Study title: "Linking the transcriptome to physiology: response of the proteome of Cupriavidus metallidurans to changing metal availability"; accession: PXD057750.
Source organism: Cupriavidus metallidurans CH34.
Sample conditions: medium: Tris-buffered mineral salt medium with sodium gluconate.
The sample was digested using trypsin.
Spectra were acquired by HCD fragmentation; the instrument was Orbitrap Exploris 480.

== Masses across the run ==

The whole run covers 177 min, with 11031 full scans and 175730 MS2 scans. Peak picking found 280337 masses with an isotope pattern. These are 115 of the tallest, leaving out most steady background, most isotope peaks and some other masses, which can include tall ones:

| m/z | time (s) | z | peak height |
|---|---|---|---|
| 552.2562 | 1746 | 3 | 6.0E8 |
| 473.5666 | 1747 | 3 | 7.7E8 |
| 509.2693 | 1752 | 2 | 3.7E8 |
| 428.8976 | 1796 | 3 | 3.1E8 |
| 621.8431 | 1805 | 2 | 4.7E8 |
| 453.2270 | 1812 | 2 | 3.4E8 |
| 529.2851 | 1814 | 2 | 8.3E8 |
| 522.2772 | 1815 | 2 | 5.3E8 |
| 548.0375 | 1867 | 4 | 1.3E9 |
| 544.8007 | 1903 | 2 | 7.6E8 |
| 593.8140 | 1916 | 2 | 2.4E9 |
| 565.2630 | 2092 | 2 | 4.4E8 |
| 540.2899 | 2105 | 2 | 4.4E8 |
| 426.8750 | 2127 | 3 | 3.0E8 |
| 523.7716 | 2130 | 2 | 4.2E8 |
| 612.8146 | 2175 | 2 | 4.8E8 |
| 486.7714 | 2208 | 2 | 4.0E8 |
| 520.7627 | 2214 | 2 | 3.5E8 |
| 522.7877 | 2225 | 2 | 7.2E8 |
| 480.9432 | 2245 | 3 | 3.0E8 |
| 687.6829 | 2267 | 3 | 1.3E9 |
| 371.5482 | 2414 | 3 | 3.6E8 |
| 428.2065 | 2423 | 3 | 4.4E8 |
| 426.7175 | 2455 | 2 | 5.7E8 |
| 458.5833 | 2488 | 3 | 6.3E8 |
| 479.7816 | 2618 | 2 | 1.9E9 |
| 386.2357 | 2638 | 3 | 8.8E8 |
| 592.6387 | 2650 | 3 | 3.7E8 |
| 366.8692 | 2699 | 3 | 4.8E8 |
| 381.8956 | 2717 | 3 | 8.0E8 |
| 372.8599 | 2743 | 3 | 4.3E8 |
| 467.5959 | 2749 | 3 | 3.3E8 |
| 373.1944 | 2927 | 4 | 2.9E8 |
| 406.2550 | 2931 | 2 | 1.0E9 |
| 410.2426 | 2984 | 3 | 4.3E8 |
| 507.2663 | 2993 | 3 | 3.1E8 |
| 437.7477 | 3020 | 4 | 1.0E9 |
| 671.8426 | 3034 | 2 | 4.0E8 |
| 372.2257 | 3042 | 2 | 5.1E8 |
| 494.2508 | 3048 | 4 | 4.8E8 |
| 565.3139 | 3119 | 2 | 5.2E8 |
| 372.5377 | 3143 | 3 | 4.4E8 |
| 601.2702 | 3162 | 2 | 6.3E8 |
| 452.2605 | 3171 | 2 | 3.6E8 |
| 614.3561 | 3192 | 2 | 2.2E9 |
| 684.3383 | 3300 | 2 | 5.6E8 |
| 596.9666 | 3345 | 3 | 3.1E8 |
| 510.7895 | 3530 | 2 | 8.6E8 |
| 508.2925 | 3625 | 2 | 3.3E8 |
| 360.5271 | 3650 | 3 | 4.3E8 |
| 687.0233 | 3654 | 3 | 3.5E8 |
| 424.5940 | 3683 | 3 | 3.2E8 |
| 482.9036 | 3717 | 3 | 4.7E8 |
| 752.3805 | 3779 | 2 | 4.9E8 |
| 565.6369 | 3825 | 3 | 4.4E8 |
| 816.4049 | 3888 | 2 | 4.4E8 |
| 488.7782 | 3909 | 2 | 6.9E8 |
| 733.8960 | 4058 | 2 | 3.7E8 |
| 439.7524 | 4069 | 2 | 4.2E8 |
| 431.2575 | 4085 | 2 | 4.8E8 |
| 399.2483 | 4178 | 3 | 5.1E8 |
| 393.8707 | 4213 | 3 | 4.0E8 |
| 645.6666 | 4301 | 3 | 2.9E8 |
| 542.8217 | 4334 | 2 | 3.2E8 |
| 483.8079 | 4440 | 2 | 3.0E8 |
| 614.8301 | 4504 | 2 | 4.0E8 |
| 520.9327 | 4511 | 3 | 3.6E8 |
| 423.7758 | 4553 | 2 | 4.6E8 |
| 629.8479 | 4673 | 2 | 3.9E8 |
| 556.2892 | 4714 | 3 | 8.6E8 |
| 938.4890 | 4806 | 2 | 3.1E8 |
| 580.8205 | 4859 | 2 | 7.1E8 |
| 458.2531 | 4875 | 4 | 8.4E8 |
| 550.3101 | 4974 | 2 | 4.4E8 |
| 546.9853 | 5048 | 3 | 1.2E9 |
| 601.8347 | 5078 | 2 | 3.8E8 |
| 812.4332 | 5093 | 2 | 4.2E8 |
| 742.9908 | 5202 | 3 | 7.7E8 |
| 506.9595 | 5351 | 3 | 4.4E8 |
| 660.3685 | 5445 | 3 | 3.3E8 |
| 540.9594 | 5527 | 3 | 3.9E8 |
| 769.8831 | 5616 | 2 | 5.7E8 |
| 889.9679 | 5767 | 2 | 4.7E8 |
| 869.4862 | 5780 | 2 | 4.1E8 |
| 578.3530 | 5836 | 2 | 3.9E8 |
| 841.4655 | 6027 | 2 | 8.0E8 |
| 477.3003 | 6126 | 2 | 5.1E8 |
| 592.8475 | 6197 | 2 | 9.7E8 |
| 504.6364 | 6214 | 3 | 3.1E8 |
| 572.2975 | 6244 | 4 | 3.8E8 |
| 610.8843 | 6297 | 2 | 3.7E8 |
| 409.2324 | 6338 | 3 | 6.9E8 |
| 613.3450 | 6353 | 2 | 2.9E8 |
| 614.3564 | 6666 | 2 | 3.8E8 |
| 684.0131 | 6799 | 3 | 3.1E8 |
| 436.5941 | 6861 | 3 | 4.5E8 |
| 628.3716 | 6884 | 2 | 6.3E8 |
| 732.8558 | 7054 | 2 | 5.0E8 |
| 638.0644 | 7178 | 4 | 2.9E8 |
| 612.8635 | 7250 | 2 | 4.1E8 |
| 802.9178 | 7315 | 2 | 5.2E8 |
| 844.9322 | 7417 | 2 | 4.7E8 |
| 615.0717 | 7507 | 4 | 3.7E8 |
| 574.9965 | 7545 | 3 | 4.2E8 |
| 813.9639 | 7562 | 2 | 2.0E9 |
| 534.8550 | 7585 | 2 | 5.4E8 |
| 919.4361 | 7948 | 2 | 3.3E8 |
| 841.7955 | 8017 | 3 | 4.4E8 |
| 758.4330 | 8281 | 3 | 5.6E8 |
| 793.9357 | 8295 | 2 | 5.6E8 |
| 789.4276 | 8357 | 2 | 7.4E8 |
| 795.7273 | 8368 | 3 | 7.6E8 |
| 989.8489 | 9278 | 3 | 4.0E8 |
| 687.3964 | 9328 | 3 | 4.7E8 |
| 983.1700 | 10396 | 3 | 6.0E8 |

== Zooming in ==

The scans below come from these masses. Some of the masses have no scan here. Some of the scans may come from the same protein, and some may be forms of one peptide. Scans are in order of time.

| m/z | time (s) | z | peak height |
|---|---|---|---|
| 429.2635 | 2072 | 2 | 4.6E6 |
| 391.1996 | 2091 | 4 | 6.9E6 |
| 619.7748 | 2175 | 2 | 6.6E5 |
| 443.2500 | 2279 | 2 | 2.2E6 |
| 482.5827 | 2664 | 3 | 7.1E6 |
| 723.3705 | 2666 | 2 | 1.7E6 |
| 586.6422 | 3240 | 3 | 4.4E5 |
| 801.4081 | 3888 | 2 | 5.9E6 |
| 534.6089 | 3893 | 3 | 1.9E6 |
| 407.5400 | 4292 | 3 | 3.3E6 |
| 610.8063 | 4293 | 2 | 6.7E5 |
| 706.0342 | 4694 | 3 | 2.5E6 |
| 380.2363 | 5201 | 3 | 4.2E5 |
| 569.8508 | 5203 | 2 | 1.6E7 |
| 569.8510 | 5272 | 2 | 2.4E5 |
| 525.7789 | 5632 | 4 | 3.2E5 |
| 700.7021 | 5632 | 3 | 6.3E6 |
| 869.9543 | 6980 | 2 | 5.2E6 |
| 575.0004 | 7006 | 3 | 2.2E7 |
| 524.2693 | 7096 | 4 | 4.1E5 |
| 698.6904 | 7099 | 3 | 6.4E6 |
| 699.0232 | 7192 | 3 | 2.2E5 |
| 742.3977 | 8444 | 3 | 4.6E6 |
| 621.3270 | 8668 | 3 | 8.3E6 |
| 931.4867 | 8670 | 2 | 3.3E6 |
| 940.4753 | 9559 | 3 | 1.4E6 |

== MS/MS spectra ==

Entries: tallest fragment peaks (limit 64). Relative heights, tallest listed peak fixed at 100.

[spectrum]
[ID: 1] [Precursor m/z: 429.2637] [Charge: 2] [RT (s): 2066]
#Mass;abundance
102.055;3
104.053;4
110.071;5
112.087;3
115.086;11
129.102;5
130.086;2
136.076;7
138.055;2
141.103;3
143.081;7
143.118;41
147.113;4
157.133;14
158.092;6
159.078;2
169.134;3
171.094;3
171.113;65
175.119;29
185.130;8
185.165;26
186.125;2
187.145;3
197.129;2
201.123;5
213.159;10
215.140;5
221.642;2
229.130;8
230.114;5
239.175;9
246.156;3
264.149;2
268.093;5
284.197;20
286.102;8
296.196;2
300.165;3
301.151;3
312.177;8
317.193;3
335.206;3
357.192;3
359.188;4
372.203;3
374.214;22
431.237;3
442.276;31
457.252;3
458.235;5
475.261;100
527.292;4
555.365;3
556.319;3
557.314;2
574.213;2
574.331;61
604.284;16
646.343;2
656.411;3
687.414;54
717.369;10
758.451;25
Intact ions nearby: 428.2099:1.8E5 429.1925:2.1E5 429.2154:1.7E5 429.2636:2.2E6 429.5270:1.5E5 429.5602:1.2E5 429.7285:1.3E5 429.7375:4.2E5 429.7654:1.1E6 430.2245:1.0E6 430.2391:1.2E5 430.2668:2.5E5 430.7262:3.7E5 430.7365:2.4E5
Fragment matches: 175.119 -> y1 +R, 246.156 -> y2 +A, 317.193 -> y3 +A, 374.214 -> y4 +G, 475.261 -> y5 +T, 574.331 -> y6 +V, 687.414 -> y7 +L, 758.451 -> y8 +A, 171.113 -> b2 +VA, 284.197 -> b3 +L, 158.092 -> y1-NH3, 229.130 -> y2-NH3, 300.165 -> y3-NH3, 357.192 -> y4-NH3, 457.252 -> y5-H2O, 458.235 -> y5-NH3, 556.319 -> y6-H2O, 335.206 -> y7-H2O++, 143.118 -> a2, 115.086 -> internal AA-CO, 143.081 -> internal AA, 157.133 -> internal AL-CO, 159.078 -> internal TG, 185.130 -> internal AL, 185.165 -> internal LV-CO, 201.123 -> internal VT, 213.159 -> internal LV, 230.114 -> internal TGA, 301.151 -> internal TGAA, 112.087 -> imm. R-NH3
Proposed peptides: {"VALVTGAAR": "almost certain, 99%"}
Protein: Short chain dehydrogenase/reductase SDR, oxidoreductase protein (Rmet_0182, Q1LS08)

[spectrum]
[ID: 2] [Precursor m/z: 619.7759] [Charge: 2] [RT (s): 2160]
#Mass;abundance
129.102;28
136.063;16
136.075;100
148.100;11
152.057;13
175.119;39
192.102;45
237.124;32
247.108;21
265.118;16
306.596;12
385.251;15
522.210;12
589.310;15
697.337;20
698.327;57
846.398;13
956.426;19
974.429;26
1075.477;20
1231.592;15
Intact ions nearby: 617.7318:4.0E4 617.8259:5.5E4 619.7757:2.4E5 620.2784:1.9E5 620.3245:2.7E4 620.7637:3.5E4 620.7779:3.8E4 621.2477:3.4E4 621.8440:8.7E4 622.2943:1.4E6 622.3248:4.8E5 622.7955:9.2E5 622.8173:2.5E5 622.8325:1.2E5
Fragment matches: no assignments
Proposed peptides: no reliable match

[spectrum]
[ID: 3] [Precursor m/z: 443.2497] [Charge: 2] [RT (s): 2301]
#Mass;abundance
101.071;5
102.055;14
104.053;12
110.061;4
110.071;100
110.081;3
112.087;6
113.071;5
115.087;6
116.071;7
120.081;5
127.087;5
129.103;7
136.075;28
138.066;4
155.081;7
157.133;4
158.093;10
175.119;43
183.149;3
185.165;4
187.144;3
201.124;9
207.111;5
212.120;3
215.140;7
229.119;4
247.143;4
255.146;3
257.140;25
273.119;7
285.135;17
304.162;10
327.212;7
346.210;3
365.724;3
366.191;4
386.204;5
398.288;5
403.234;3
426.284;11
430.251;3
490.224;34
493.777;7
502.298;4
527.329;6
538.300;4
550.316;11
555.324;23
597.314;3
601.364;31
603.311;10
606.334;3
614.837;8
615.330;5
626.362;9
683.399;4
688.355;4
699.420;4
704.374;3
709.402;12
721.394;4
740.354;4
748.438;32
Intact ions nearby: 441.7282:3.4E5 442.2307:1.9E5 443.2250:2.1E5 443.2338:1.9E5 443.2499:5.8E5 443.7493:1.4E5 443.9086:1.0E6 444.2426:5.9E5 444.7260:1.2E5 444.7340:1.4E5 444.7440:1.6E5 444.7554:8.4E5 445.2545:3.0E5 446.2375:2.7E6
Fragment matches: 175.119 -> y1 +R, 403.234 -> y3 +ID, 502.298 -> y4 +V, 601.364 -> y5 +V, 748.438 -> y6 +F, 285.135 -> b2 +HF, 158.093 -> y1-NH3, 273.119 -> y2-NH3, 386.204 -> y3-NH3, 366.191 -> b3-H2O, 257.140 -> a2, 201.124 -> internal ID-CO, 229.119 -> internal ID, 247.143 -> internal FV, 346.210 -> internal FVV, 110.071 -> imm. H, 112.087 -> imm. R-NH3, 120.081 -> imm. F
Proposed peptides: {"HFVVIDR": "almost certain, 99%"}
Protein: (S)-ureidoglycine aminohydrolase cupin domain-containing protein (Rmet_4007, Q1LG51)
Probably mixed in: RAVVEATLGEER, charge 3, m/z 443.91; its peaks: 304.162 -> y2, 327.212 -> b3, 426.284 -> b4, 490.224 -> y4, 555.324 -> b5, 603.311 -> y5, 626.362 -> b6

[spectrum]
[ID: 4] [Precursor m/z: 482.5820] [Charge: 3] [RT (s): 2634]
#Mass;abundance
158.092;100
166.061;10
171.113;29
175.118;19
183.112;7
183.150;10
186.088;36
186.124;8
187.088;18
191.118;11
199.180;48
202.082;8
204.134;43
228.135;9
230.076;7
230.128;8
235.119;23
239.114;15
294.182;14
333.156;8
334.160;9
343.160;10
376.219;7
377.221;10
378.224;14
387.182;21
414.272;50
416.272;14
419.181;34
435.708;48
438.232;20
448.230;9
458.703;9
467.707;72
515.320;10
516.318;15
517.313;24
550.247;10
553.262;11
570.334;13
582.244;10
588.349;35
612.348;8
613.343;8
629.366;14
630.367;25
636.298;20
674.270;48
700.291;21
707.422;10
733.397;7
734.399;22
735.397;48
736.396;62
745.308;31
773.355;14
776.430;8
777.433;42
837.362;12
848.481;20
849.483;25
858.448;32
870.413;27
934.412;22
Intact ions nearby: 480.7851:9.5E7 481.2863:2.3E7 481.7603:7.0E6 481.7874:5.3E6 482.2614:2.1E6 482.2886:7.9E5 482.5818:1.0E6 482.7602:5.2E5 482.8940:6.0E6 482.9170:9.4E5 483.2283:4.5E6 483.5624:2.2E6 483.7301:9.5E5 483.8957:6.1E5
Fragment matches: 175.118 -> y1 +R, 517.313 -> y4 +TQI, 588.349 -> y5 +A, 674.270 -> b6, 745.308 -> b7 +A, 158.092 -> y1-NH3, 570.334 -> y5-H2O, 378.224 -> y7-NH3++
Proposed peptides: {"SRDEADALATQIR": "highly likely, 90%"}
Protein: Short chain dehydrogenase/reductase SDR, oxidoreductase protein (Rmet_0182, Q1LS08)
Probably mixed in: NAFNTPIGK, charge 2, m/z 481.26; its peaks: 186.088 -> b2, 204.134 -> y2, 333.156 -> b3, 414.272 -> y4, 515.320 -> y5, 776.430 -> y7

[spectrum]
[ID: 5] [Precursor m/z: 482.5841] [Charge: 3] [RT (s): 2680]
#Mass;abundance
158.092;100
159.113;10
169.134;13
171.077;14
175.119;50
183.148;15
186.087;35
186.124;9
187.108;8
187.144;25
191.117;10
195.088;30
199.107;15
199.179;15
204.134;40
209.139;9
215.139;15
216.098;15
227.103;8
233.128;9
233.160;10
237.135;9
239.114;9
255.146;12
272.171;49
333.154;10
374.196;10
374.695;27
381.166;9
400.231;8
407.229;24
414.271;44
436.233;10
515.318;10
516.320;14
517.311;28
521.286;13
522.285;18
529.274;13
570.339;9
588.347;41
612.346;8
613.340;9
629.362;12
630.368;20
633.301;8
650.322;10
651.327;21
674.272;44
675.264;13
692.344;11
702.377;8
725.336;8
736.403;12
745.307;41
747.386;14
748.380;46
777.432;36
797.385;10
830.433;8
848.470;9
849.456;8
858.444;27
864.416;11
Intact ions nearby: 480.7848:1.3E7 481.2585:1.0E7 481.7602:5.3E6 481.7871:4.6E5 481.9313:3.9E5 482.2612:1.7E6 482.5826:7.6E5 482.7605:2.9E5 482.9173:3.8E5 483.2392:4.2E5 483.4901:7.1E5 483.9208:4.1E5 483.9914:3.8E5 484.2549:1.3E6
Same precursor as scan 4. The peaks in common include scan 4's b6, b7, y1, y4 and y5.
Fragment matches: 175.119 -> y1 +R, 517.311 -> y4 +TQI, 588.347 -> y5 +A, 674.272 -> b6, 745.307 -> b7 +A, 158.092 -> y1-NH3, 570.339 -> y5-H2O
Proposed peptides: {"SRDEADALATQIR": "highly likely, 90%"}
Protein: Short chain dehydrogenase/reductase SDR, oxidoreductase protein (Rmet_0182, Q1LS08)
Probably mixed in: NAFNTPIGK, charge 2, m/z 481.26; its peaks: 186.087 -> b2, 204.134 -> y2, 333.154 -> b3, 414.271 -> y4, 515.318 -> y5, 629.362 -> y6

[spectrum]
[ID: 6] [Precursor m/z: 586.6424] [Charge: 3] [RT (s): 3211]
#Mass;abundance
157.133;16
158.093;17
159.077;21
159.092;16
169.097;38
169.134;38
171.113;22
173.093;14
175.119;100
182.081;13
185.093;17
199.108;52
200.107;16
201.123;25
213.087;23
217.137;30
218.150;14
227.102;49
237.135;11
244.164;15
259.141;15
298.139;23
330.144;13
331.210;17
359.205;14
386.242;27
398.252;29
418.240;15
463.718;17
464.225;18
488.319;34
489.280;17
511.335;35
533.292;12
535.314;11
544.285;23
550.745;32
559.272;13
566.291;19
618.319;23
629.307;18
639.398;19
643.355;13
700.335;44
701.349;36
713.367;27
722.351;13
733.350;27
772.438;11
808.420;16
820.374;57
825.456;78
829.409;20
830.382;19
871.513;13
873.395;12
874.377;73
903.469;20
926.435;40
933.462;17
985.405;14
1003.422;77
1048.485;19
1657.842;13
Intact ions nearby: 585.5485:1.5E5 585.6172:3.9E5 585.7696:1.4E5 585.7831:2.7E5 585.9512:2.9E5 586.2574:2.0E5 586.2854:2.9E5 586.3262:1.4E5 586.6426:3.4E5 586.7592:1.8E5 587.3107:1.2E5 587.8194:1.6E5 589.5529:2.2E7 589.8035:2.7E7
Fragment matches: 175.119 -> y1 +R, 418.240 -> y4 +ATA, 489.280 -> y5 +A, 618.319 -> y6 +E, 733.350 -> y7 +D, 820.374 -> y8 +S, 933.462 -> y9 +L, 1048.485 -> y10 +D, 398.252 -> b4, 511.335 -> b5 +L, 639.398 -> b6 +Q, 825.456 -> b8 +AD, 158.093 -> y1-NH3
Proposed peptides: {"RAAVLQADLSDEAATAR": "almost certain, 99%"}
Protein: Short chain dehydrogenase/reductase SDR, oxidoreductase protein (Rmet_0182, Q1LS08)

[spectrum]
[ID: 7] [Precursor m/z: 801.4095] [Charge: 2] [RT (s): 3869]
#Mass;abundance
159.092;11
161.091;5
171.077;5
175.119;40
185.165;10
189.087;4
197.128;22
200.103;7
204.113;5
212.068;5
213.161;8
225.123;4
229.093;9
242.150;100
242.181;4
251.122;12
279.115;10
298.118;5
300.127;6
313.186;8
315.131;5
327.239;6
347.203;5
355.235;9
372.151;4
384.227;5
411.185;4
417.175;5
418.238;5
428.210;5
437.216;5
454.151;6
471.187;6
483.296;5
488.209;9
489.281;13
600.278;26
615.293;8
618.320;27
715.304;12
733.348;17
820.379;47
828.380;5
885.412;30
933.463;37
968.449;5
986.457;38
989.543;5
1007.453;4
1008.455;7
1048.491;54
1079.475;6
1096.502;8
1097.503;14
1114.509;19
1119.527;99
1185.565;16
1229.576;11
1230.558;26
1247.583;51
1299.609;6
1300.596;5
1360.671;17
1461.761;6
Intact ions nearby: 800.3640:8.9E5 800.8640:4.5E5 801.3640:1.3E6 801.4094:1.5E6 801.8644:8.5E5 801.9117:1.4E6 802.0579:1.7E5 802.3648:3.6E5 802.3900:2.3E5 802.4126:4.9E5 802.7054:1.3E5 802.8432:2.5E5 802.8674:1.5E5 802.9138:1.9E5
Against scan 6, the neutral mass is about 156.10 Da lighter. Shared peaks include that scan's y1, y4, y5, y6, y7, y8, y9 and y10. Shifted by that mass: scan 6's b4 to 242.150 (b3 here), b5 to 355.235 (b4 here), b6 to 483.296 (b5 here).
Fragment matches: 175.119 -> y1 +R, 347.203 -> y3 +TA, 418.238 -> y4 +A, 489.281 -> y5 +A, 618.320 -> y6 +E, 733.348 -> y7 +D, 820.379 -> y8 +S, 933.463 -> y9 +L, 1048.491 -> y10 +D, 1119.527 -> y11 +A, 1247.583 -> y12 +Q, 1360.671 -> y13 +L, 242.150 -> b3 +AAV, 355.235 -> b4 +L, 483.296 -> b5 +Q, 1229.576 -> y12-H2O, 1230.558 -> y12-NH3, 615.293 -> y12-H2O++, 327.239 -> a4, 185.165 -> internal VL-CO, 200.103 -> internal QA, 213.161 -> internal VL, 313.186 -> internal LQA, 315.131 -> internal QAD, 428.210 -> internal LQAD
Proposed peptides: {"AAVLQADLSDEAATAR": "almost certain, 99%"}
Protein: Short chain dehydrogenase/reductase SDR, oxidoreductase protein (Rmet_0182, Q1LS08)
Probably mixed in: STNNAQTGLDYFDR, charge 2, m/z 801.36; its peaks: 189.087 -> b2, 417.175 -> b4, 437.216 -> y3, 488.209 -> b5, 600.278 -> y4, 715.304 -> y5, 885.412 -> y7, 986.457 -> y8, 1114.509 -> y9

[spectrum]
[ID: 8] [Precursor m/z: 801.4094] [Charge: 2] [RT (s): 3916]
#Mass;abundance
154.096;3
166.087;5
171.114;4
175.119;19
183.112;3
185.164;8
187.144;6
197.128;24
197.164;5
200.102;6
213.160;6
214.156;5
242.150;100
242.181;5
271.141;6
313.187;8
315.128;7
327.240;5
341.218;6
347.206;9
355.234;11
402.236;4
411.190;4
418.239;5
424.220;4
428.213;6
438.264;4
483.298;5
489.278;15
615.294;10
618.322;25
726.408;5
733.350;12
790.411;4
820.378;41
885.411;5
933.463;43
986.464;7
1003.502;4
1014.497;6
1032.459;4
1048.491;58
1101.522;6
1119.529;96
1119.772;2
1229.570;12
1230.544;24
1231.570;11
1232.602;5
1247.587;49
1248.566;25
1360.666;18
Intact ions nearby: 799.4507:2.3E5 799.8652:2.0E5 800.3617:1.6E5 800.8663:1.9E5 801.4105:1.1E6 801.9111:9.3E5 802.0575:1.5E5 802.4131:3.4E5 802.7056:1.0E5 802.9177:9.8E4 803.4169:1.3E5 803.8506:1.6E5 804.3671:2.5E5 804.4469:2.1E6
The same precursor as scan 7. The peaks in common include that scan's y6, y7, y8, y9, y10, y11, y12 and y13.
Fragment matches: 175.119 -> y1 +R, 347.206 -> y3 +TA, 418.239 -> y4 +A, 489.278 -> y5 +A, 618.322 -> y6 +E, 733.350 -> y7 +D, 820.378 -> y8 +S, 933.463 -> y9 +L, 1048.491 -> y10 +D, 1119.529 -> y11 +A, 1247.587 -> y12 +Q, 1360.666 -> y13 +L, 242.150 -> b3 +AAV, 355.234 -> b4 +L, 483.298 -> b5 +Q, 1101.522 -> y11-H2O, 1229.570 -> y12-H2O, 615.294 -> y12-H2O++, 214.156 -> a3, 327.240 -> a4, 171.114 -> internal AV, 185.164 -> internal VL-CO, 200.102 -> internal QA, 213.160 -> internal VL, 313.187 -> internal LQA, 315.128 -> internal QAD, 341.218 -> internal VLQ, 428.213 -> internal LQAD
Proposed peptides: {"AAVLQADLSDEAATAR": "almost certain, 99%"}
Protein: Short chain dehydrogenase/reductase SDR, oxidoreductase protein (Rmet_0182, Q1LS08)

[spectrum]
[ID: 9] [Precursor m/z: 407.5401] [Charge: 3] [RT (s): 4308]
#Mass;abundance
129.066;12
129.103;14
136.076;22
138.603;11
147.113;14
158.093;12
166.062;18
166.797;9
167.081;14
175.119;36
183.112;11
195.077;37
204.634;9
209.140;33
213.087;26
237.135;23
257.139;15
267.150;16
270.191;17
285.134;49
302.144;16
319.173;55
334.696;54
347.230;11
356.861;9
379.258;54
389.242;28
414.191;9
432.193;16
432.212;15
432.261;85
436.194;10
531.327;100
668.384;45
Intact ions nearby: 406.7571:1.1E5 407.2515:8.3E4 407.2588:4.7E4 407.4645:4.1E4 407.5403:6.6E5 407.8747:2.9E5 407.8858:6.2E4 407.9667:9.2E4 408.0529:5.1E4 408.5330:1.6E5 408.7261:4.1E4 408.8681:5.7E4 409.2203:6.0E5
Fragment matches: 175.119 -> y1 +R, 319.173 -> y3 +SG, 432.261 -> y4 +I, 531.327 -> y5 +V, 668.384 -> y6 +H, 334.696 -> y6++, 158.093 -> y1-NH3, 302.144 -> y3-NH3, 209.140 -> internal HV-CO, 237.135 -> internal HV, 257.139 -> internal FH-CO, 285.134 -> internal FH
Proposed peptides: {"EEFFHVISGR": "highly likely, 95%"}
Protein: (S)-ureidoglycine aminohydrolase cupin domain-containing protein (Rmet_4007, Q1LG51)

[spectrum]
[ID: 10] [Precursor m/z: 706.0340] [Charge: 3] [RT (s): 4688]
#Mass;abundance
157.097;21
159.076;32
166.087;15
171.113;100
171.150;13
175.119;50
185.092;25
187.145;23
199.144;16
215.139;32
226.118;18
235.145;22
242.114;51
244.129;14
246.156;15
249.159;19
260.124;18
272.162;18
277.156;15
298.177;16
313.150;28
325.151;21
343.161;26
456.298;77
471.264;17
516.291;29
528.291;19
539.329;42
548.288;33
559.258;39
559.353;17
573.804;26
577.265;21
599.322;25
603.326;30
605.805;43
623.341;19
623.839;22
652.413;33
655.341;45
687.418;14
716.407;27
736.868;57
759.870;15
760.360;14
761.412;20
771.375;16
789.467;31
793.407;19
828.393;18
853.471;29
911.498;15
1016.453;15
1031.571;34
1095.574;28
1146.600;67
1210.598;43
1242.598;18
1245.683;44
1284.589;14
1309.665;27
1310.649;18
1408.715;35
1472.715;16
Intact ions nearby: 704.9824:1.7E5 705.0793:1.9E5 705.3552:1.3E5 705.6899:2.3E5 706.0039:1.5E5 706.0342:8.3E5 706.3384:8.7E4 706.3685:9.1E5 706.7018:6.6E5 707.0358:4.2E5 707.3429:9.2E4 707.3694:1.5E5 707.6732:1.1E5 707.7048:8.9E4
Fragment matches: 175.119 -> y1 +R, 246.156 -> y2 +A, 456.298 -> y4 +PL, 603.326 -> y5 +M(ox), 716.407 -> y6 +L, 853.471 -> y7 +H, 1095.574 -> y10 +GGQ, 548.288 -> y10++, 1210.598 -> y11 +D, 605.805 -> y11++, 1309.665 -> y12 +V, 655.341 -> y12++, 1472.715 -> y13 +Y, 736.868 -> y13++, 793.407 -> y14++ +L, 171.113 -> b2 +AV, 272.162 -> b3 +T, 539.329 -> y5-CH4SO, 652.413 -> y6-CH4SO, 789.467 -> y7-CH4SO, 1031.571 -> y10-CH4SO, 516.291 -> y10-CH4SO++, 1146.600 -> y11-CH4SO, 573.804 -> y11-CH4SO++, 623.341 -> y12-CH4SO++, 761.412 -> y14-CH4SO++, 242.114 -> internal TGT-H2O, 260.124 -> internal TGT, 471.264 -> internal LM(ox)PL, 623.839 -> y12-CH4SO++ iso1
Proposed peptides: {"AVTGTTLYVDGGQHLM(ox)PLAR": "almost certain, 99%"}
Protein: Short chain dehydrogenase/reductase SDR, oxidoreductase protein (Rmet_0182, Q1LS08)
Probably mixed in: SPQVAIEFDTDSHQAVITR, charge 3, m/z 705.36; its peaks: 185.092 -> b2, 313.150 -> b3, 559.353 -> y5, 687.418 -> y6, 911.498 -> y8, 1242.598 -> y11

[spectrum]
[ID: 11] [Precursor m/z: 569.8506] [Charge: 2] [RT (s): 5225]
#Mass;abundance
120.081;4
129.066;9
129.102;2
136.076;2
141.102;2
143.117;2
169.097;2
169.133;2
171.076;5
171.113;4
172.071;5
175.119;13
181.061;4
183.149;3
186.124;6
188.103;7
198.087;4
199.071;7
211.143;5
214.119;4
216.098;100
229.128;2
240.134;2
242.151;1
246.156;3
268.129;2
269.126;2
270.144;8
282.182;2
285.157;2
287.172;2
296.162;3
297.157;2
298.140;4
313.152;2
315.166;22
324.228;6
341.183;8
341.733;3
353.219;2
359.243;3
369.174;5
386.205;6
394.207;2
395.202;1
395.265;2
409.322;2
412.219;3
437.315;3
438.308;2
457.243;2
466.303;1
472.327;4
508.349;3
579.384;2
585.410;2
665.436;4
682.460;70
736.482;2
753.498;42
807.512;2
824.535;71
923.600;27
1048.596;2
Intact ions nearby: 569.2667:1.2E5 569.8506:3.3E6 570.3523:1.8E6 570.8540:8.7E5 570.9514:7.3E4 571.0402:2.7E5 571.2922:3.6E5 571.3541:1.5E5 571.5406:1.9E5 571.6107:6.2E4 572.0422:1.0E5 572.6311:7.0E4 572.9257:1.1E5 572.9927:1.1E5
Fragment matches: 175.119 -> y1 +R, 246.156 -> y2 +A, 359.243 -> y3 +L, 472.327 -> y4 +L, 585.410 -> y5 +L, 682.460 -> y6 +P, 341.733 -> y6++, 753.498 -> y7 +A, 824.535 -> y8 +A, 923.600 -> y9 +V, 216.098 -> b2 +TN, 315.166 -> b3 +V, 386.205 -> b4 +A, 457.243 -> b5 +A, 229.128 -> y2-NH3, 665.436 -> y6-NH3, 807.512 -> y8-NH3, 198.087 -> b2-H2O, 199.071 -> b2-NH3, 297.157 -> b3-H2O, 298.140 -> b3-NH3, 369.174 -> b4-NH3, 188.103 -> a2, 287.172 -> a3, 141.102 -> internal AP-CO, 143.117 -> internal VA-CO, 169.097 -> internal AP, 171.113 -> internal VA, 183.149 -> internal PL-CO, 186.124 -> internal NV-CO, 211.143 -> internal PL, 214.119 -> internal NV, 240.134 -> internal AAP, 242.151 -> internal VAA, 282.182 -> internal APL, 285.157 -> internal NVA, 324.228 -> internal PLL, 353.219 -> internal AAPL, 395.265 -> internal APLL, 437.315 -> internal PLLL, 508.349 -> internal PLLLA
Proposed peptides: {"TNVAAPLLLAR": "almost certain, 99%"}
Protein: Short chain dehydrogenase/reductase SDR, oxidoreductase protein (Rmet_0182, Q1LS08)

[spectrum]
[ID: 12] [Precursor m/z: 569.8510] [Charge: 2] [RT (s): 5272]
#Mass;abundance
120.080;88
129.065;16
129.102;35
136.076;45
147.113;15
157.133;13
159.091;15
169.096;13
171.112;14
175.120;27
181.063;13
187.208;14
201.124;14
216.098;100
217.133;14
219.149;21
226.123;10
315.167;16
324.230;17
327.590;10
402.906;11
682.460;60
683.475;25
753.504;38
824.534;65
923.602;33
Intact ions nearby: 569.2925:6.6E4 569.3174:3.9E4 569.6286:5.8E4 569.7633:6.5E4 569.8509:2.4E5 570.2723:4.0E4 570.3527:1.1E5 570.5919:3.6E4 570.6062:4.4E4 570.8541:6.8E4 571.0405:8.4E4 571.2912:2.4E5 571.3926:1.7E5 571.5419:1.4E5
Same precursor as scan 11. Shared peaks include scan 11's b2, b3, y1, y6, y7, y8 and y9.
Fragment matches: 175.120 -> y1 +R, 682.460 -> y6, 753.504 -> y7 +A, 824.534 -> y8 +A, 923.602 -> y9 +V, 216.098 -> b2 +TN, 315.167 -> b3 +V, 169.096 -> internal AP, 171.112 -> internal VA, 324.230 -> internal PLL
Proposed peptides: {"TNVAAPLLLAR": "almost certain, 99%"}
Protein: Short chain dehydrogenase/reductase SDR, oxidoreductase protein (Rmet_0182, Q1LS08)

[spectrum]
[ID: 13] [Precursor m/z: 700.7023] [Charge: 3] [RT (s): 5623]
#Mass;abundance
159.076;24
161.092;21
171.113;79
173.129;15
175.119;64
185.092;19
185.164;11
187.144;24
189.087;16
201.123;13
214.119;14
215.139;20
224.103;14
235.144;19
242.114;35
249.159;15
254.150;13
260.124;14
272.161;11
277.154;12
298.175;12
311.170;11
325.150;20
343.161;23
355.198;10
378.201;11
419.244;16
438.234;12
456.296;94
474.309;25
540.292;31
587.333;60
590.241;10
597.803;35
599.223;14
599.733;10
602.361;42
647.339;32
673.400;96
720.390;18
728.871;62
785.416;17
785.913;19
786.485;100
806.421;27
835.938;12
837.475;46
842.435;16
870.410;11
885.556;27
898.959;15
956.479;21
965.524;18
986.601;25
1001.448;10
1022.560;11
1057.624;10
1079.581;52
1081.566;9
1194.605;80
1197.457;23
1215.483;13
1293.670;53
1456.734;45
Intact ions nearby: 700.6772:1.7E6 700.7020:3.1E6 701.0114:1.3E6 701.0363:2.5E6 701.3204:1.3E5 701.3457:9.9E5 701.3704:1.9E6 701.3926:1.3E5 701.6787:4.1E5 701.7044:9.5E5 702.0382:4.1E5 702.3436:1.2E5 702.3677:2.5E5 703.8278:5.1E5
Compared with scan 10, the neutral mass is about 16.00 Da lighter. Shared peaks include that scan's b2, b3, y1 and y4. Moved by the same mass, divided by the ion's charge: scan 10's y5 to 587.333, y7 to 837.475, y10 to 1079.581, y10++ to 540.292, y11 to 1194.605.
Fragment matches: 175.119 -> y1 +R, 456.296 -> y4 +PLA, 587.333 -> y5 +M, 837.475 -> y7 +HL, 419.244 -> y7++, 965.524 -> y8 +Q, 1022.560 -> y9 +G, 1079.581 -> y10 +G, 540.292 -> y10++, 1194.605 -> y11 +D, 597.803 -> y11++, 1293.670 -> y12 +V, 647.339 -> y12++, 1456.734 -> y13 +Y, 728.871 -> y13++, 785.416 -> y14++ +L, 835.938 -> y15++ +T, 171.113 -> b2 +AV, 272.161 -> b3 +T, 956.479 -> y18-H2O++, 254.150 -> b3-H2O, 311.170 -> b4-H2O, 159.076 -> internal TG, 173.129 -> internal VT-CO, 187.144 -> internal TL-CO, 201.123 -> internal VT, 215.139 -> internal TL, 242.114 -> internal TGT-H2O, 249.159 -> internal LY-CO, 260.124 -> internal TGT, 277.154 -> internal LY, 378.201 -> internal TLY, 785.913 -> y14++ iso1
Proposed peptides: {"AVTGTTLYVDGGQHLMPLAR": "almost certain, 99%"}
Protein: Short chain dehydrogenase/reductase SDR, oxidoreductase protein (Rmet_0182, Q1LS08)

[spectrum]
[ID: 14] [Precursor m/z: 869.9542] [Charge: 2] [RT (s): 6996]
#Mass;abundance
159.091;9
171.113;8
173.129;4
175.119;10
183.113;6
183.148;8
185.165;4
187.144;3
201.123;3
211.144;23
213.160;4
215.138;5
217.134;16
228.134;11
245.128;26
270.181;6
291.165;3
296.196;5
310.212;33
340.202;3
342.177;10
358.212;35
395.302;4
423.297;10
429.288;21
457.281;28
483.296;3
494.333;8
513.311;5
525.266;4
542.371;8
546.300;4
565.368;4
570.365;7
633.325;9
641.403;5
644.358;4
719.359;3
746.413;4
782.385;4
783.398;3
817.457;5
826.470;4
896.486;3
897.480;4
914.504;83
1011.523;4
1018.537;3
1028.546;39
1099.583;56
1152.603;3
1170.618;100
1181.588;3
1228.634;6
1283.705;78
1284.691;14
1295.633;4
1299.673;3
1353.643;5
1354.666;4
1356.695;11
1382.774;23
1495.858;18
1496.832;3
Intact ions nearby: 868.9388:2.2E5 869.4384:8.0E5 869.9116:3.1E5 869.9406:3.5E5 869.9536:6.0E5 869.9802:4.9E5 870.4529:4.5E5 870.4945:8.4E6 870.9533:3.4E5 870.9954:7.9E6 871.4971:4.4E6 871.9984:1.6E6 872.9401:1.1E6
Fragment matches: no assignments
Proposed peptides: unassigned
A peptide near this m/z would explain some peaks: VAVIGAGGEDLLMPVAAR, charge 2, m/z 869.98; its peaks: 171.113 -> b2, 175.119 -> y1, 270.181 -> b3, 513.311 -> y5, 644.358 -> y6, 1228.634 -> y12, 1299.673 -> y13, 1356.695 -> y14

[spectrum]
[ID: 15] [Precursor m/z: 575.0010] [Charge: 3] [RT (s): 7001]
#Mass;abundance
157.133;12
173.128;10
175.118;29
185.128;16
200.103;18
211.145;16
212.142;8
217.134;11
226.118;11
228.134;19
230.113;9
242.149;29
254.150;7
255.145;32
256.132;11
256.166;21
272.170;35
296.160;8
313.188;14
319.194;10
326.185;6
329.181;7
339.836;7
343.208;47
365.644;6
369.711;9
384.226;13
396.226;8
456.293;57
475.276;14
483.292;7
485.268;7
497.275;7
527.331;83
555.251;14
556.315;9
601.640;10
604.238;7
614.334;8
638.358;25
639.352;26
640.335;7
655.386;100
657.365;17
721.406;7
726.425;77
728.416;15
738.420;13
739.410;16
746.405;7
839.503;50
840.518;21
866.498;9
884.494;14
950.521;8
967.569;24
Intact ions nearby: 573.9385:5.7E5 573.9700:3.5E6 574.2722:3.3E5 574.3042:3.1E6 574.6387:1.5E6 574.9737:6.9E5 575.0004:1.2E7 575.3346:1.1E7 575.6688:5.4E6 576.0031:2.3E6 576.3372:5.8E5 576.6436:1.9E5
Fragment matches: 175.118 -> y1 +R, 272.170 -> y2 +P, 343.208 -> y3 +A, 456.293 -> y4 +L, 527.331 -> y5 +A, 655.386 -> y6 +Q, 726.425 -> y7 +A, 839.503 -> y8 +L, 967.569 -> y9 +Q, 256.166 -> b3 +AAL, 384.226 -> b4 +Q, 485.268 -> b5 +T, 556.315 -> b6 +A, 657.365 -> b7 +T, 884.494 -> b9 +VQ, 255.145 -> y2-NH3, 326.185 -> y3-NH3, 638.358 -> y6-NH3, 639.352 -> b7-H2O, 640.335 -> b7-NH3, 738.420 -> b8-H2O, 739.410 -> b8-NH3, 157.133 -> internal AL-CO, 185.128 -> internal AL, 200.103 -> internal AQ, 228.134 -> internal VQ, 230.113 -> internal QT, 242.149 -> internal LQ, 313.188 -> internal ALQ, 329.181 -> internal TVQ
Proposed peptides: {"AALQTATVQLAQALAPR": "almost certain, 99%"}
Protein: Short chain dehydrogenase/reductase SDR, oxidoreductase protein (Rmet_0182, Q1LS08)

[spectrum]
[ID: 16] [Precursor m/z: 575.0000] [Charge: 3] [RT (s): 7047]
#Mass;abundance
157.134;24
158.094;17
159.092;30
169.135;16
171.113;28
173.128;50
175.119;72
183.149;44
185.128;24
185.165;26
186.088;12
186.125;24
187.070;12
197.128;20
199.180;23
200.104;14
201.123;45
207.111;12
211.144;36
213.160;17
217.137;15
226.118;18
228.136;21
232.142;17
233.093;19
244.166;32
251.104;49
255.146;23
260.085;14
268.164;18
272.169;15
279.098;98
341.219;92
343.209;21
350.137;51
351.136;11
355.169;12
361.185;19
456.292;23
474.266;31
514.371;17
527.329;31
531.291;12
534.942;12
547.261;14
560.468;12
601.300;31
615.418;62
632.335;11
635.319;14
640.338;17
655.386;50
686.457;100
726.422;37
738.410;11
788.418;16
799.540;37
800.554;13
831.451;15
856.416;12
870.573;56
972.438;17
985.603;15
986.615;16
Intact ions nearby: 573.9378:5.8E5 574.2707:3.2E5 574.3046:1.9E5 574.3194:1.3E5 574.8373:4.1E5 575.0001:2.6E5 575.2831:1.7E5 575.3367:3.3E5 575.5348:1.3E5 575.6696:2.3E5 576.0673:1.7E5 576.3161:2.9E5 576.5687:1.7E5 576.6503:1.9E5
Same precursor as scan 15. Recurring here: that scan's y1, y2, y3, y4, y5, y6 and y7.
Fragment matches: 175.119 -> y1 +R, 272.169 -> y2 +P, 343.209 -> y3 +A, 456.292 -> y4 +L, 527.329 -> y5 +A, 655.386 -> y6 +Q, 726.422 -> y7 +A, 158.094 -> y1-NH3, 255.146 -> y2-NH3, 738.410 -> b8-H2O
Proposed peptides: {"AALQTATVQLAQALAPR": "highly likely, 90%"}
Protein: Short chain dehydrogenase/reductase SDR, oxidoreductase protein (Rmet_0182, Q1LS08)
Probably mixed in: YDALATLLIR, charge 2, m/z 574.84; its peaks: 279.098 -> b2, 514.371 -> y4, 615.418 -> y5, 686.457 -> y6, 799.540 -> y7, 870.573 -> y8, 985.603 -> y9

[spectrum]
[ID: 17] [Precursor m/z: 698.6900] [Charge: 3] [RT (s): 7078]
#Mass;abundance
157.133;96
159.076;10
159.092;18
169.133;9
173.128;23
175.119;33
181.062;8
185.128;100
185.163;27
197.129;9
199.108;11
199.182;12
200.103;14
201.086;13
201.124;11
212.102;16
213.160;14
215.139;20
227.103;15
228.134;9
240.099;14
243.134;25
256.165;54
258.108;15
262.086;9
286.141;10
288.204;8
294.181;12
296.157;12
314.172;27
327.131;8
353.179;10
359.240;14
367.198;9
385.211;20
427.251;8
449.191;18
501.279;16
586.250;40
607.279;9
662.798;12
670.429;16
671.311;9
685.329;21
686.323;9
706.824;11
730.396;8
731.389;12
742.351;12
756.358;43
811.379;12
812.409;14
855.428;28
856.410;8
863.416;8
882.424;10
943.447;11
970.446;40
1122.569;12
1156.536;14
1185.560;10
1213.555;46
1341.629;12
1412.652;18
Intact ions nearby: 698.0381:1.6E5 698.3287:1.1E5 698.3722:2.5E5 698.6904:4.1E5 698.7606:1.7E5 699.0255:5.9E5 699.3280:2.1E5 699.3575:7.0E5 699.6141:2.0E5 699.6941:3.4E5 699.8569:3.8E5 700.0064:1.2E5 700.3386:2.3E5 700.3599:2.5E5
Fragment matches: 175.119 -> y1 +R, 449.191 -> y3 +C(cam)N, 586.250 -> y4 +H, 685.329 -> y5 +V, 756.358 -> y6 +A, 855.428 -> y7 +V, 970.446 -> y8 +D, 1156.536 -> y9 +W, 1213.555 -> y10 +G, 607.279 -> y10++, 1341.629 -> y11 +Q, 671.311 -> y11++, 1412.652 -> y12 +A, 706.824 -> y12++, 742.351 -> y13++ +A, 863.416 -> y15++ +EL, 185.128 -> b2 +AI, 256.165 -> b3 +A, 662.798 -> y11-NH3++, 157.133 -> a2, 200.103 -> internal AQ, 215.139 -> internal LE-CO, 243.134 -> internal LE, 286.141 -> internal DVA, 314.172 -> internal ALE, 385.211 -> internal ELAA, 159.092 -> imm. W
Proposed peptides: {"AIALELAAQGWDVAVHC(cam)NR": "almost certain, 99%"}
Protein: Short chain dehydrogenase/reductase SDR, oxidoreductase protein (Rmet_0182, Q1LS08)

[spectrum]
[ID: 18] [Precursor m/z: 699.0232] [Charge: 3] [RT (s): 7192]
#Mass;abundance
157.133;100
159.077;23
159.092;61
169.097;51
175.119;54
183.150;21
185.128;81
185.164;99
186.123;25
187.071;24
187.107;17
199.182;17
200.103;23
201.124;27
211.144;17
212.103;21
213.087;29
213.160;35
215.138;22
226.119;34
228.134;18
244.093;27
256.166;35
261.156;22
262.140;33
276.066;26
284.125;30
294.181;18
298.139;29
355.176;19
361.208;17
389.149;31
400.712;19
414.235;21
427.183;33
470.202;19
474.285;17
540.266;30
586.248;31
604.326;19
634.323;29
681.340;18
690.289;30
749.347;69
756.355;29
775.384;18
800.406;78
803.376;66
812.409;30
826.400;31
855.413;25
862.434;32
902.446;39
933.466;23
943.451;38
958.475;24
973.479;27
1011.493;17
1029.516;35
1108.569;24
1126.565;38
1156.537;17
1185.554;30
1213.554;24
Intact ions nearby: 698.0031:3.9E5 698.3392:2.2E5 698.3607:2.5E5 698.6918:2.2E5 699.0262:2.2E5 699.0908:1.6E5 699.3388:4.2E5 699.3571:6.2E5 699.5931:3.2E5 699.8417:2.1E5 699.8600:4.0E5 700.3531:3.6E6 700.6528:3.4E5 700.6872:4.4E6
Fragment matches: 175.119 -> y1 +R, 586.248 -> y4 +HC(cam)N, 756.355 -> y6 +AV, 855.413 -> y7 +V, 1156.537 -> y9 +WD, 1213.554 -> y10 +G, 185.128 -> b2 +AI, 256.166 -> b3 +A, 157.133 -> a2, 159.092 -> imm. W
Proposed peptides: {"AIALELAAQGWDVAVHC(cam)NR at M+1": "more likely than not, 80%"}
Protein: Short chain dehydrogenase/reductase SDR, oxidoreductase protein (Rmet_0182, Q1LS08), if the peptide is right

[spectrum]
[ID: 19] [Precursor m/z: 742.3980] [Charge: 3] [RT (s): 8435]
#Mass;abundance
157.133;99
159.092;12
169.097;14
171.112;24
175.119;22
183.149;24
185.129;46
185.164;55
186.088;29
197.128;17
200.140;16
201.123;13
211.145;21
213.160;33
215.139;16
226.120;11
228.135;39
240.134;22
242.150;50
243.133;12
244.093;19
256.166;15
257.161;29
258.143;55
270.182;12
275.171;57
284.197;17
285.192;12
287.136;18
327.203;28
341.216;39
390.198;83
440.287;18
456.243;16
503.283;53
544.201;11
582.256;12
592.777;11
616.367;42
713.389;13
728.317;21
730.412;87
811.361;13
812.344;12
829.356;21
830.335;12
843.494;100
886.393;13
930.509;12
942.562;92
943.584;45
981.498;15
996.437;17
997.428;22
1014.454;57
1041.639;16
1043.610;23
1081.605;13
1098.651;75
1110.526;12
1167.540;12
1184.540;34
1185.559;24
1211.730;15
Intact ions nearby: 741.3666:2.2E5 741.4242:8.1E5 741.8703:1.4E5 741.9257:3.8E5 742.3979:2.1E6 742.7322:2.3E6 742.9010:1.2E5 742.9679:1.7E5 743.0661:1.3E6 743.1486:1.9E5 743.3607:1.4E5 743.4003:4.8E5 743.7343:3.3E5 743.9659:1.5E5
Fragment matches: 275.171 -> y2 +QK, 390.198 -> y3 +D, 503.283 -> y4 +L, 616.367 -> y5 +L, 730.412 -> y6 +N, 843.494 -> y7 +I, 942.562 -> y8 +V, 1041.639 -> y9 +V, 1098.651 -> y10 +G, 1211.730 -> y11 +L, 185.129 -> b2 +AL, 242.150 -> b3 +G, 728.317 -> b8, 886.393 -> b10 +TG, 1014.454 -> b11 +Q, 1184.540 -> b13 +LG, 257.161 -> y2-H2O, 258.143 -> y2-NH3, 713.389 -> y6-NH3, 582.256 -> b7-NH3, 811.361 -> b9-H2O, 812.344 -> b9-NH3, 996.437 -> b11-H2O, 997.428 -> b11-NH3, 1167.540 -> b13-NH3, 157.133 -> a2, 171.112 -> internal LG, 185.164 -> internal VI-CO, 186.088 -> internal GQ, 200.140 -> internal IN-CO, 213.160 -> internal VI, 228.135 -> internal IN, 244.093 -> internal NE, 256.166 -> internal GVV, 270.182 -> internal LGV, 287.136 -> internal TGQ, 327.203 -> internal VIN, 341.216 -> internal INL, 440.287 -> internal VINL, 456.243 -> internal NLLD
Proposed peptides: {"ALGADGNETGQLGVVINLLDQK": "almost certain, 99%"}
Protein: Short chain dehydrogenase/reductase SDR, oxidoreductase protein (Rmet_0182, Q1LS08)

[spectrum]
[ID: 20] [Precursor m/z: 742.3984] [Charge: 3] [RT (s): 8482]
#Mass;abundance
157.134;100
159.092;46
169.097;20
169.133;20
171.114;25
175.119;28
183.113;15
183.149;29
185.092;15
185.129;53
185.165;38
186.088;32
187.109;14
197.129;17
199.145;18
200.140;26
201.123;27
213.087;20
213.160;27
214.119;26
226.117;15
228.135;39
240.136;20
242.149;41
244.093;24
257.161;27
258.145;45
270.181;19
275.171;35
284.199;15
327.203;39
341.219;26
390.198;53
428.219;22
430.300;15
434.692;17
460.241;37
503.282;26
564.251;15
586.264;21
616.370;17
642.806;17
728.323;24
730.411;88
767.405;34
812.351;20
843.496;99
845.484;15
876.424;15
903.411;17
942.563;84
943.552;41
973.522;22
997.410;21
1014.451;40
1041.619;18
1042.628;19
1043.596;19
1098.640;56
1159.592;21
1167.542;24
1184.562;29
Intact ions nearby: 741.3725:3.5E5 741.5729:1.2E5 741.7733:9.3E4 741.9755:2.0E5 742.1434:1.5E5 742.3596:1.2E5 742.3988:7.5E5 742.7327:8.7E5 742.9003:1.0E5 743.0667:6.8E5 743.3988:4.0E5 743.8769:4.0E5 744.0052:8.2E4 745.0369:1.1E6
Same precursor as scan 19. Recurring here: that scan's y3, y4, y5, y6, y7, y8, y9 and y10.
Fragment matches: 275.171 -> y2 +QK, 390.198 -> y3 +D, 503.282 -> y4 +L, 616.370 -> y5 +L, 730.411 -> y6 +N, 843.496 -> y7 +I, 942.563 -> y8 +V, 1041.619 -> y9 +V, 1098.640 -> y10 +G, 185.129 -> b2 +AL, 242.149 -> b3 +G, 428.219 -> b5 +AD, 728.323 -> b8 +GNE, 1014.451 -> b11 +TGQ, 1184.562 -> b13 +LG, 257.161 -> y2-H2O, 258.145 -> y2-NH3, 812.351 -> b9-NH3, 997.410 -> b11-NH3, 1167.542 -> b13-NH3, 157.134 -> a2, 171.114 -> internal LG, 185.165 -> internal VI-CO, 186.088 -> internal GQ, 199.145 -> internal VV, 200.140 -> internal IN-CO, 213.160 -> internal VI, 228.135 -> internal IN, 244.093 -> internal NE, 270.181 -> internal LGV, 327.203 -> internal VIN, 341.219 -> internal INL, 1042.628 -> y9 iso1
Proposed peptides: {"ALGADGNETGQLGVVINLLDQK": "almost certain, 99%"}
Protein: Short chain dehydrogenase/reductase SDR, oxidoreductase protein (Rmet_0182, Q1LS08)

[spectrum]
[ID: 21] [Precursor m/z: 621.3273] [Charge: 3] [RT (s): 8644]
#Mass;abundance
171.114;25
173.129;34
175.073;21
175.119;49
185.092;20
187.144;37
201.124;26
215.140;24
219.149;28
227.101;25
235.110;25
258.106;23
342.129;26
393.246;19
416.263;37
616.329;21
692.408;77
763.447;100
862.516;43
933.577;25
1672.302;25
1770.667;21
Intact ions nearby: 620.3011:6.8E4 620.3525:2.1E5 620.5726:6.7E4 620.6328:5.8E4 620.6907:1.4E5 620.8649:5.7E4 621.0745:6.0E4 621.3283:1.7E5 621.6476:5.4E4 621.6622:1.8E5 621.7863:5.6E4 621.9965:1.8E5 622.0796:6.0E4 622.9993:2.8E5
Fragment matches: 175.119 -> y1 +R, 416.263 -> y4 +AVA, 692.408 -> y6 +YL, 763.447 -> y7 +A, 862.516 -> y8 +V, 175.073 -> b2 +SS, 258.106 -> b3-H2O, 171.114 -> internal AV, 227.101 -> internal PE, 235.110 -> internal AY, 342.129 -> internal PED
Proposed peptides: {"SSTPEDIAQAVAYLAVAR": "highly likely, 90%"}
Protein: Short chain dehydrogenase/reductase SDR, oxidoreductase protein (Rmet_0182, Q1LS08)

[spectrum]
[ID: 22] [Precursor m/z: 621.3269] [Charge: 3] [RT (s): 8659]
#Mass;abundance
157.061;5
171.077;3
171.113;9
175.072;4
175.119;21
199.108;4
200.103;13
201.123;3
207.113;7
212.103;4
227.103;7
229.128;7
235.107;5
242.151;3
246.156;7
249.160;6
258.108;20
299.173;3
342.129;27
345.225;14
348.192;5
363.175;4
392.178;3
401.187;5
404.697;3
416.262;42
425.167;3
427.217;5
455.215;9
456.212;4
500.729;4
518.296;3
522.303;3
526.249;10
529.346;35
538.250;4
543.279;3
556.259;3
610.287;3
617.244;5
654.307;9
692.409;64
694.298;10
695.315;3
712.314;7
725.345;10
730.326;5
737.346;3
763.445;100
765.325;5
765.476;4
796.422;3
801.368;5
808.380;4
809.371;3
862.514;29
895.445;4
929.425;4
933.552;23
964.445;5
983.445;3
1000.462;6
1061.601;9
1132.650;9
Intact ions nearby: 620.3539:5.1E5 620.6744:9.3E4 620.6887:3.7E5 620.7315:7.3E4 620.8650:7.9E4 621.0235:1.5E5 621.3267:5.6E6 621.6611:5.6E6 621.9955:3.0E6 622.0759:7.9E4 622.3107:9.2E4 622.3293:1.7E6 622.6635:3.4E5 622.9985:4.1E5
Same precursor as scan 21 and at about the same time. Recurring here: scan 21's b2, y1, y4, y6, y7 and y8.
Fragment matches: 175.119 -> y1 +R, 246.156 -> y2 +A, 345.225 -> y3 +V, 416.262 -> y4 +A, 529.346 -> y5 +L, 692.409 -> y6 +Y, 763.445 -> y7 +A, 862.514 -> y8 +V, 933.552 -> y9 +A, 1061.601 -> y10 +Q, 1132.650 -> y11 +A, 175.072 -> b2 +SS, 617.244 -> b6, 730.326 -> b7 +I, 801.368 -> b8 +A, 929.425 -> b9 +Q, 1000.462 -> b10 +A, 229.128 -> y2-NH3, 157.061 -> b2-H2O, 258.108 -> b3-H2O, 712.314 -> b7-H2O, 171.113 -> internal AV, 199.108 -> internal TP, 200.103 -> internal AQ, 207.113 -> internal AY-CO, 227.103 -> internal PE, 235.107 -> internal AY, 242.151 -> internal AVA, 299.173 -> internal QAV, 342.129 -> internal PED, 348.192 -> internal AYL, 455.215 -> internal PEDI, 526.249 -> internal PEDIA, 654.307 -> internal PEDIAQ
Proposed peptides: {"SSTPEDIAQAVAYLAVAR": "almost certain, 99%"}
Protein: Short chain dehydrogenase/reductase SDR, oxidoreductase protein (Rmet_0182, Q1LS08)

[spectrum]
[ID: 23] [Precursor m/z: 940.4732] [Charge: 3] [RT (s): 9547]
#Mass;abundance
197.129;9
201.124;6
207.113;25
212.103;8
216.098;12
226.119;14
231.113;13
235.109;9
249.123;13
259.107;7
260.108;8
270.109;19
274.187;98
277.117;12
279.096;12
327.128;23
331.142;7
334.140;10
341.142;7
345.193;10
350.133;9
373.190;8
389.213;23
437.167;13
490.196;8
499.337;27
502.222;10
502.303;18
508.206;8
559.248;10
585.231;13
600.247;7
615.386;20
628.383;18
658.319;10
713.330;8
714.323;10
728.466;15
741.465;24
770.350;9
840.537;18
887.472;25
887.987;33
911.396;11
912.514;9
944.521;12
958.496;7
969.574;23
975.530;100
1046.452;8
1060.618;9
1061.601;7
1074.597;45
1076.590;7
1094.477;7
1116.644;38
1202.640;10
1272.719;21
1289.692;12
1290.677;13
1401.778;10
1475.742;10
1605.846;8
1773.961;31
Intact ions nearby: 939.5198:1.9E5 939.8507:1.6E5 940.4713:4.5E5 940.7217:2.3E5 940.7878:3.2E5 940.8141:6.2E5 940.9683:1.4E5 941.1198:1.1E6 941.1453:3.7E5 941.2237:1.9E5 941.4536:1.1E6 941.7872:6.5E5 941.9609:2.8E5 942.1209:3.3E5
Fragment matches: 499.337 -> y4, 628.383 -> y5 +E, 741.465 -> y6 +L, 840.537 -> y7 +V, 969.574 -> y8 +E, 1116.644 -> y9 +F, 1272.719 -> y11 +GV, 1401.778 -> y12 +E, 1605.846 -> y14 +GF, 1773.961 -> y16 +PA, 887.472 -> y16++, 277.117 -> b2 +EF, 334.140 -> b3 +G, 1046.452 -> b10, 259.107 -> b2-H2O, 585.231 -> b6-H2O, 249.123 -> a2, 212.103 -> internal GPG, 226.119 -> internal PAG, 270.109 -> internal PGD, 327.128 -> internal GPGD, 331.142 -> internal AC(cam)V, 373.190 -> internal C(cam)VI, 559.248 -> internal PAGFEG, 600.247 -> internal PGDAC(cam)V
Proposed peptides: {"EFGPGDAC(cam)VIPAGFEGVFEVLEPVRK": "highly likely, 90%"}
Protein: (S)-ureidoglycine aminohydrolase cupin domain-containing protein (Rmet_4007, Q1LG51)
Probably mixed in: SFNSAEQFLSAYDASQVSC(cam)LILDVR, charge 3, m/z 940.79; its peaks: 235.109 -> b2, 274.187 -> y2, 389.213 -> y3, 502.303 -> y4, 615.386 -> y5, 728.466 -> y6, 911.396 -> b8, 975.530 -> y8, 1074.597 -> y9, 1289.692 -> y11

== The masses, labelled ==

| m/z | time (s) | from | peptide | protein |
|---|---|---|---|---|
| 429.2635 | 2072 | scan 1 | VALVTGAAR | Short chain dehydrogenase/reductase SDR, oxidoreductase protein (Q1LS08) |
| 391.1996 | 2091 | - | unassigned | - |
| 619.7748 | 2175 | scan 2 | unassigned | - |
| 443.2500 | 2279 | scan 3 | HFVVIDR | (S)-ureidoglycine aminohydrolase cupin domain-containing protein (Q1LG51) |
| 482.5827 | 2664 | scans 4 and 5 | SRDEADALATQIR | Short chain dehydrogenase/reductase SDR, oxidoreductase protein (Q1LS08) |
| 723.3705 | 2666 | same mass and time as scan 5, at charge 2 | SRDEADALATQIR | Short chain dehydrogenase/reductase SDR, oxidoreductase protein (Q1LS08) |
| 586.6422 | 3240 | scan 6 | RAAVLQADLSDEAATAR | Short chain dehydrogenase/reductase SDR, oxidoreductase protein (Q1LS08) |
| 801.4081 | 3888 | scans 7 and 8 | AAVLQADLSDEAATAR | Short chain dehydrogenase/reductase SDR, oxidoreductase protein (Q1LS08) |
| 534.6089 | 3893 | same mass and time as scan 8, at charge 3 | AAVLQADLSDEAATAR | Short chain dehydrogenase/reductase SDR, oxidoreductase protein (Q1LS08) |
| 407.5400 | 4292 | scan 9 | EEFFHVISGR | (S)-ureidoglycine aminohydrolase cupin domain-containing protein (Q1LG51) |
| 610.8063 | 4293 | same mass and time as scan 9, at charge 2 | EEFFHVISGR | (S)-ureidoglycine aminohydrolase cupin domain-containing protein (Q1LG51) |
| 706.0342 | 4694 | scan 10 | AVTGTTLYVDGGQHLM(ox)PLAR | Short chain dehydrogenase/reductase SDR, oxidoreductase protein (Q1LS08) |
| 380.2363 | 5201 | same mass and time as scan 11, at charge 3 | TNVAAPLLLAR | Short chain dehydrogenase/reductase SDR, oxidoreductase protein (Q1LS08) |
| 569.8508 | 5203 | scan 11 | TNVAAPLLLAR | Short chain dehydrogenase/reductase SDR, oxidoreductase protein (Q1LS08) |
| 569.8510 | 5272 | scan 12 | TNVAAPLLLAR | Short chain dehydrogenase/reductase SDR, oxidoreductase protein (Q1LS08) |
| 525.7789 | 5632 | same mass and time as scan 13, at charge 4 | AVTGTTLYVDGGQHLMPLAR | Short chain dehydrogenase/reductase SDR, oxidoreductase protein (Q1LS08) |
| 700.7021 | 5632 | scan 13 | AVTGTTLYVDGGQHLMPLAR | Short chain dehydrogenase/reductase SDR, oxidoreductase protein (Q1LS08) |
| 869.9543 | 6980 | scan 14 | unassigned | - |
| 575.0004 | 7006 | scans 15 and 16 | AALQTATVQLAQALAPR | Short chain dehydrogenase/reductase SDR, oxidoreductase protein (Q1LS08) |
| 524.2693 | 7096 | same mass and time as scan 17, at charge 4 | AIALELAAQGWDVAVHC(cam)NR | Short chain dehydrogenase/reductase SDR, oxidoreductase protein (Q1LS08) |
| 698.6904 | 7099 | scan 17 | AIALELAAQGWDVAVHC(cam)NR | Short chain dehydrogenase/reductase SDR, oxidoreductase protein (Q1LS08) |
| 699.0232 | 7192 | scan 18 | AIALELAAQGWDVAVHC(cam)NR at M+1 (uncertain) | Short chain dehydrogenase/reductase SDR, oxidoreductase protein (Q1LS08), if the peptide is right |
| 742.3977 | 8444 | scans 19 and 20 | ALGADGNETGQLGVVINLLDQK | Short chain dehydrogenase/reductase SDR, oxidoreductase protein (Q1LS08) |
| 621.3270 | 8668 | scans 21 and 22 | SSTPEDIAQAVAYLAVAR | Short chain dehydrogenase/reductase SDR, oxidoreductase protein (Q1LS08) |
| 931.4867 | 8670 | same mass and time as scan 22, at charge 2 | SSTPEDIAQAVAYLAVAR | Short chain dehydrogenase/reductase SDR, oxidoreductase protein (Q1LS08) |
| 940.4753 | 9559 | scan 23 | EFGPGDAC(cam)VIPAGFEGVFEVLEPVRK | (S)-ureidoglycine aminohydrolase cupin domain-containing protein (Q1LG51) |

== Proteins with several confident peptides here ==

- Scans 1, 4, 5, 6, 7, 8, 10, 11, 12, 13, 15, 16, 17, 19, 20, 21 and 22: 10 peptides of Short chain dehydrogenase/reductase SDR, oxidoreductase protein (Rmet_0182, Q1LS08). These scans cover residues 14-22, 27-58, 63-79, 120-130, 135-156, 172-188 and 222-259 of its 266 residues. Scan 18 may belong here too.
- Scans 3, 9 and 23: 3 peptides of (S)-ureidoglycine aminohydrolase cupin domain-containing protein (Rmet_4007, Q1LG51). These scans cover residues 72-81 and 93-125 of its 128 residues.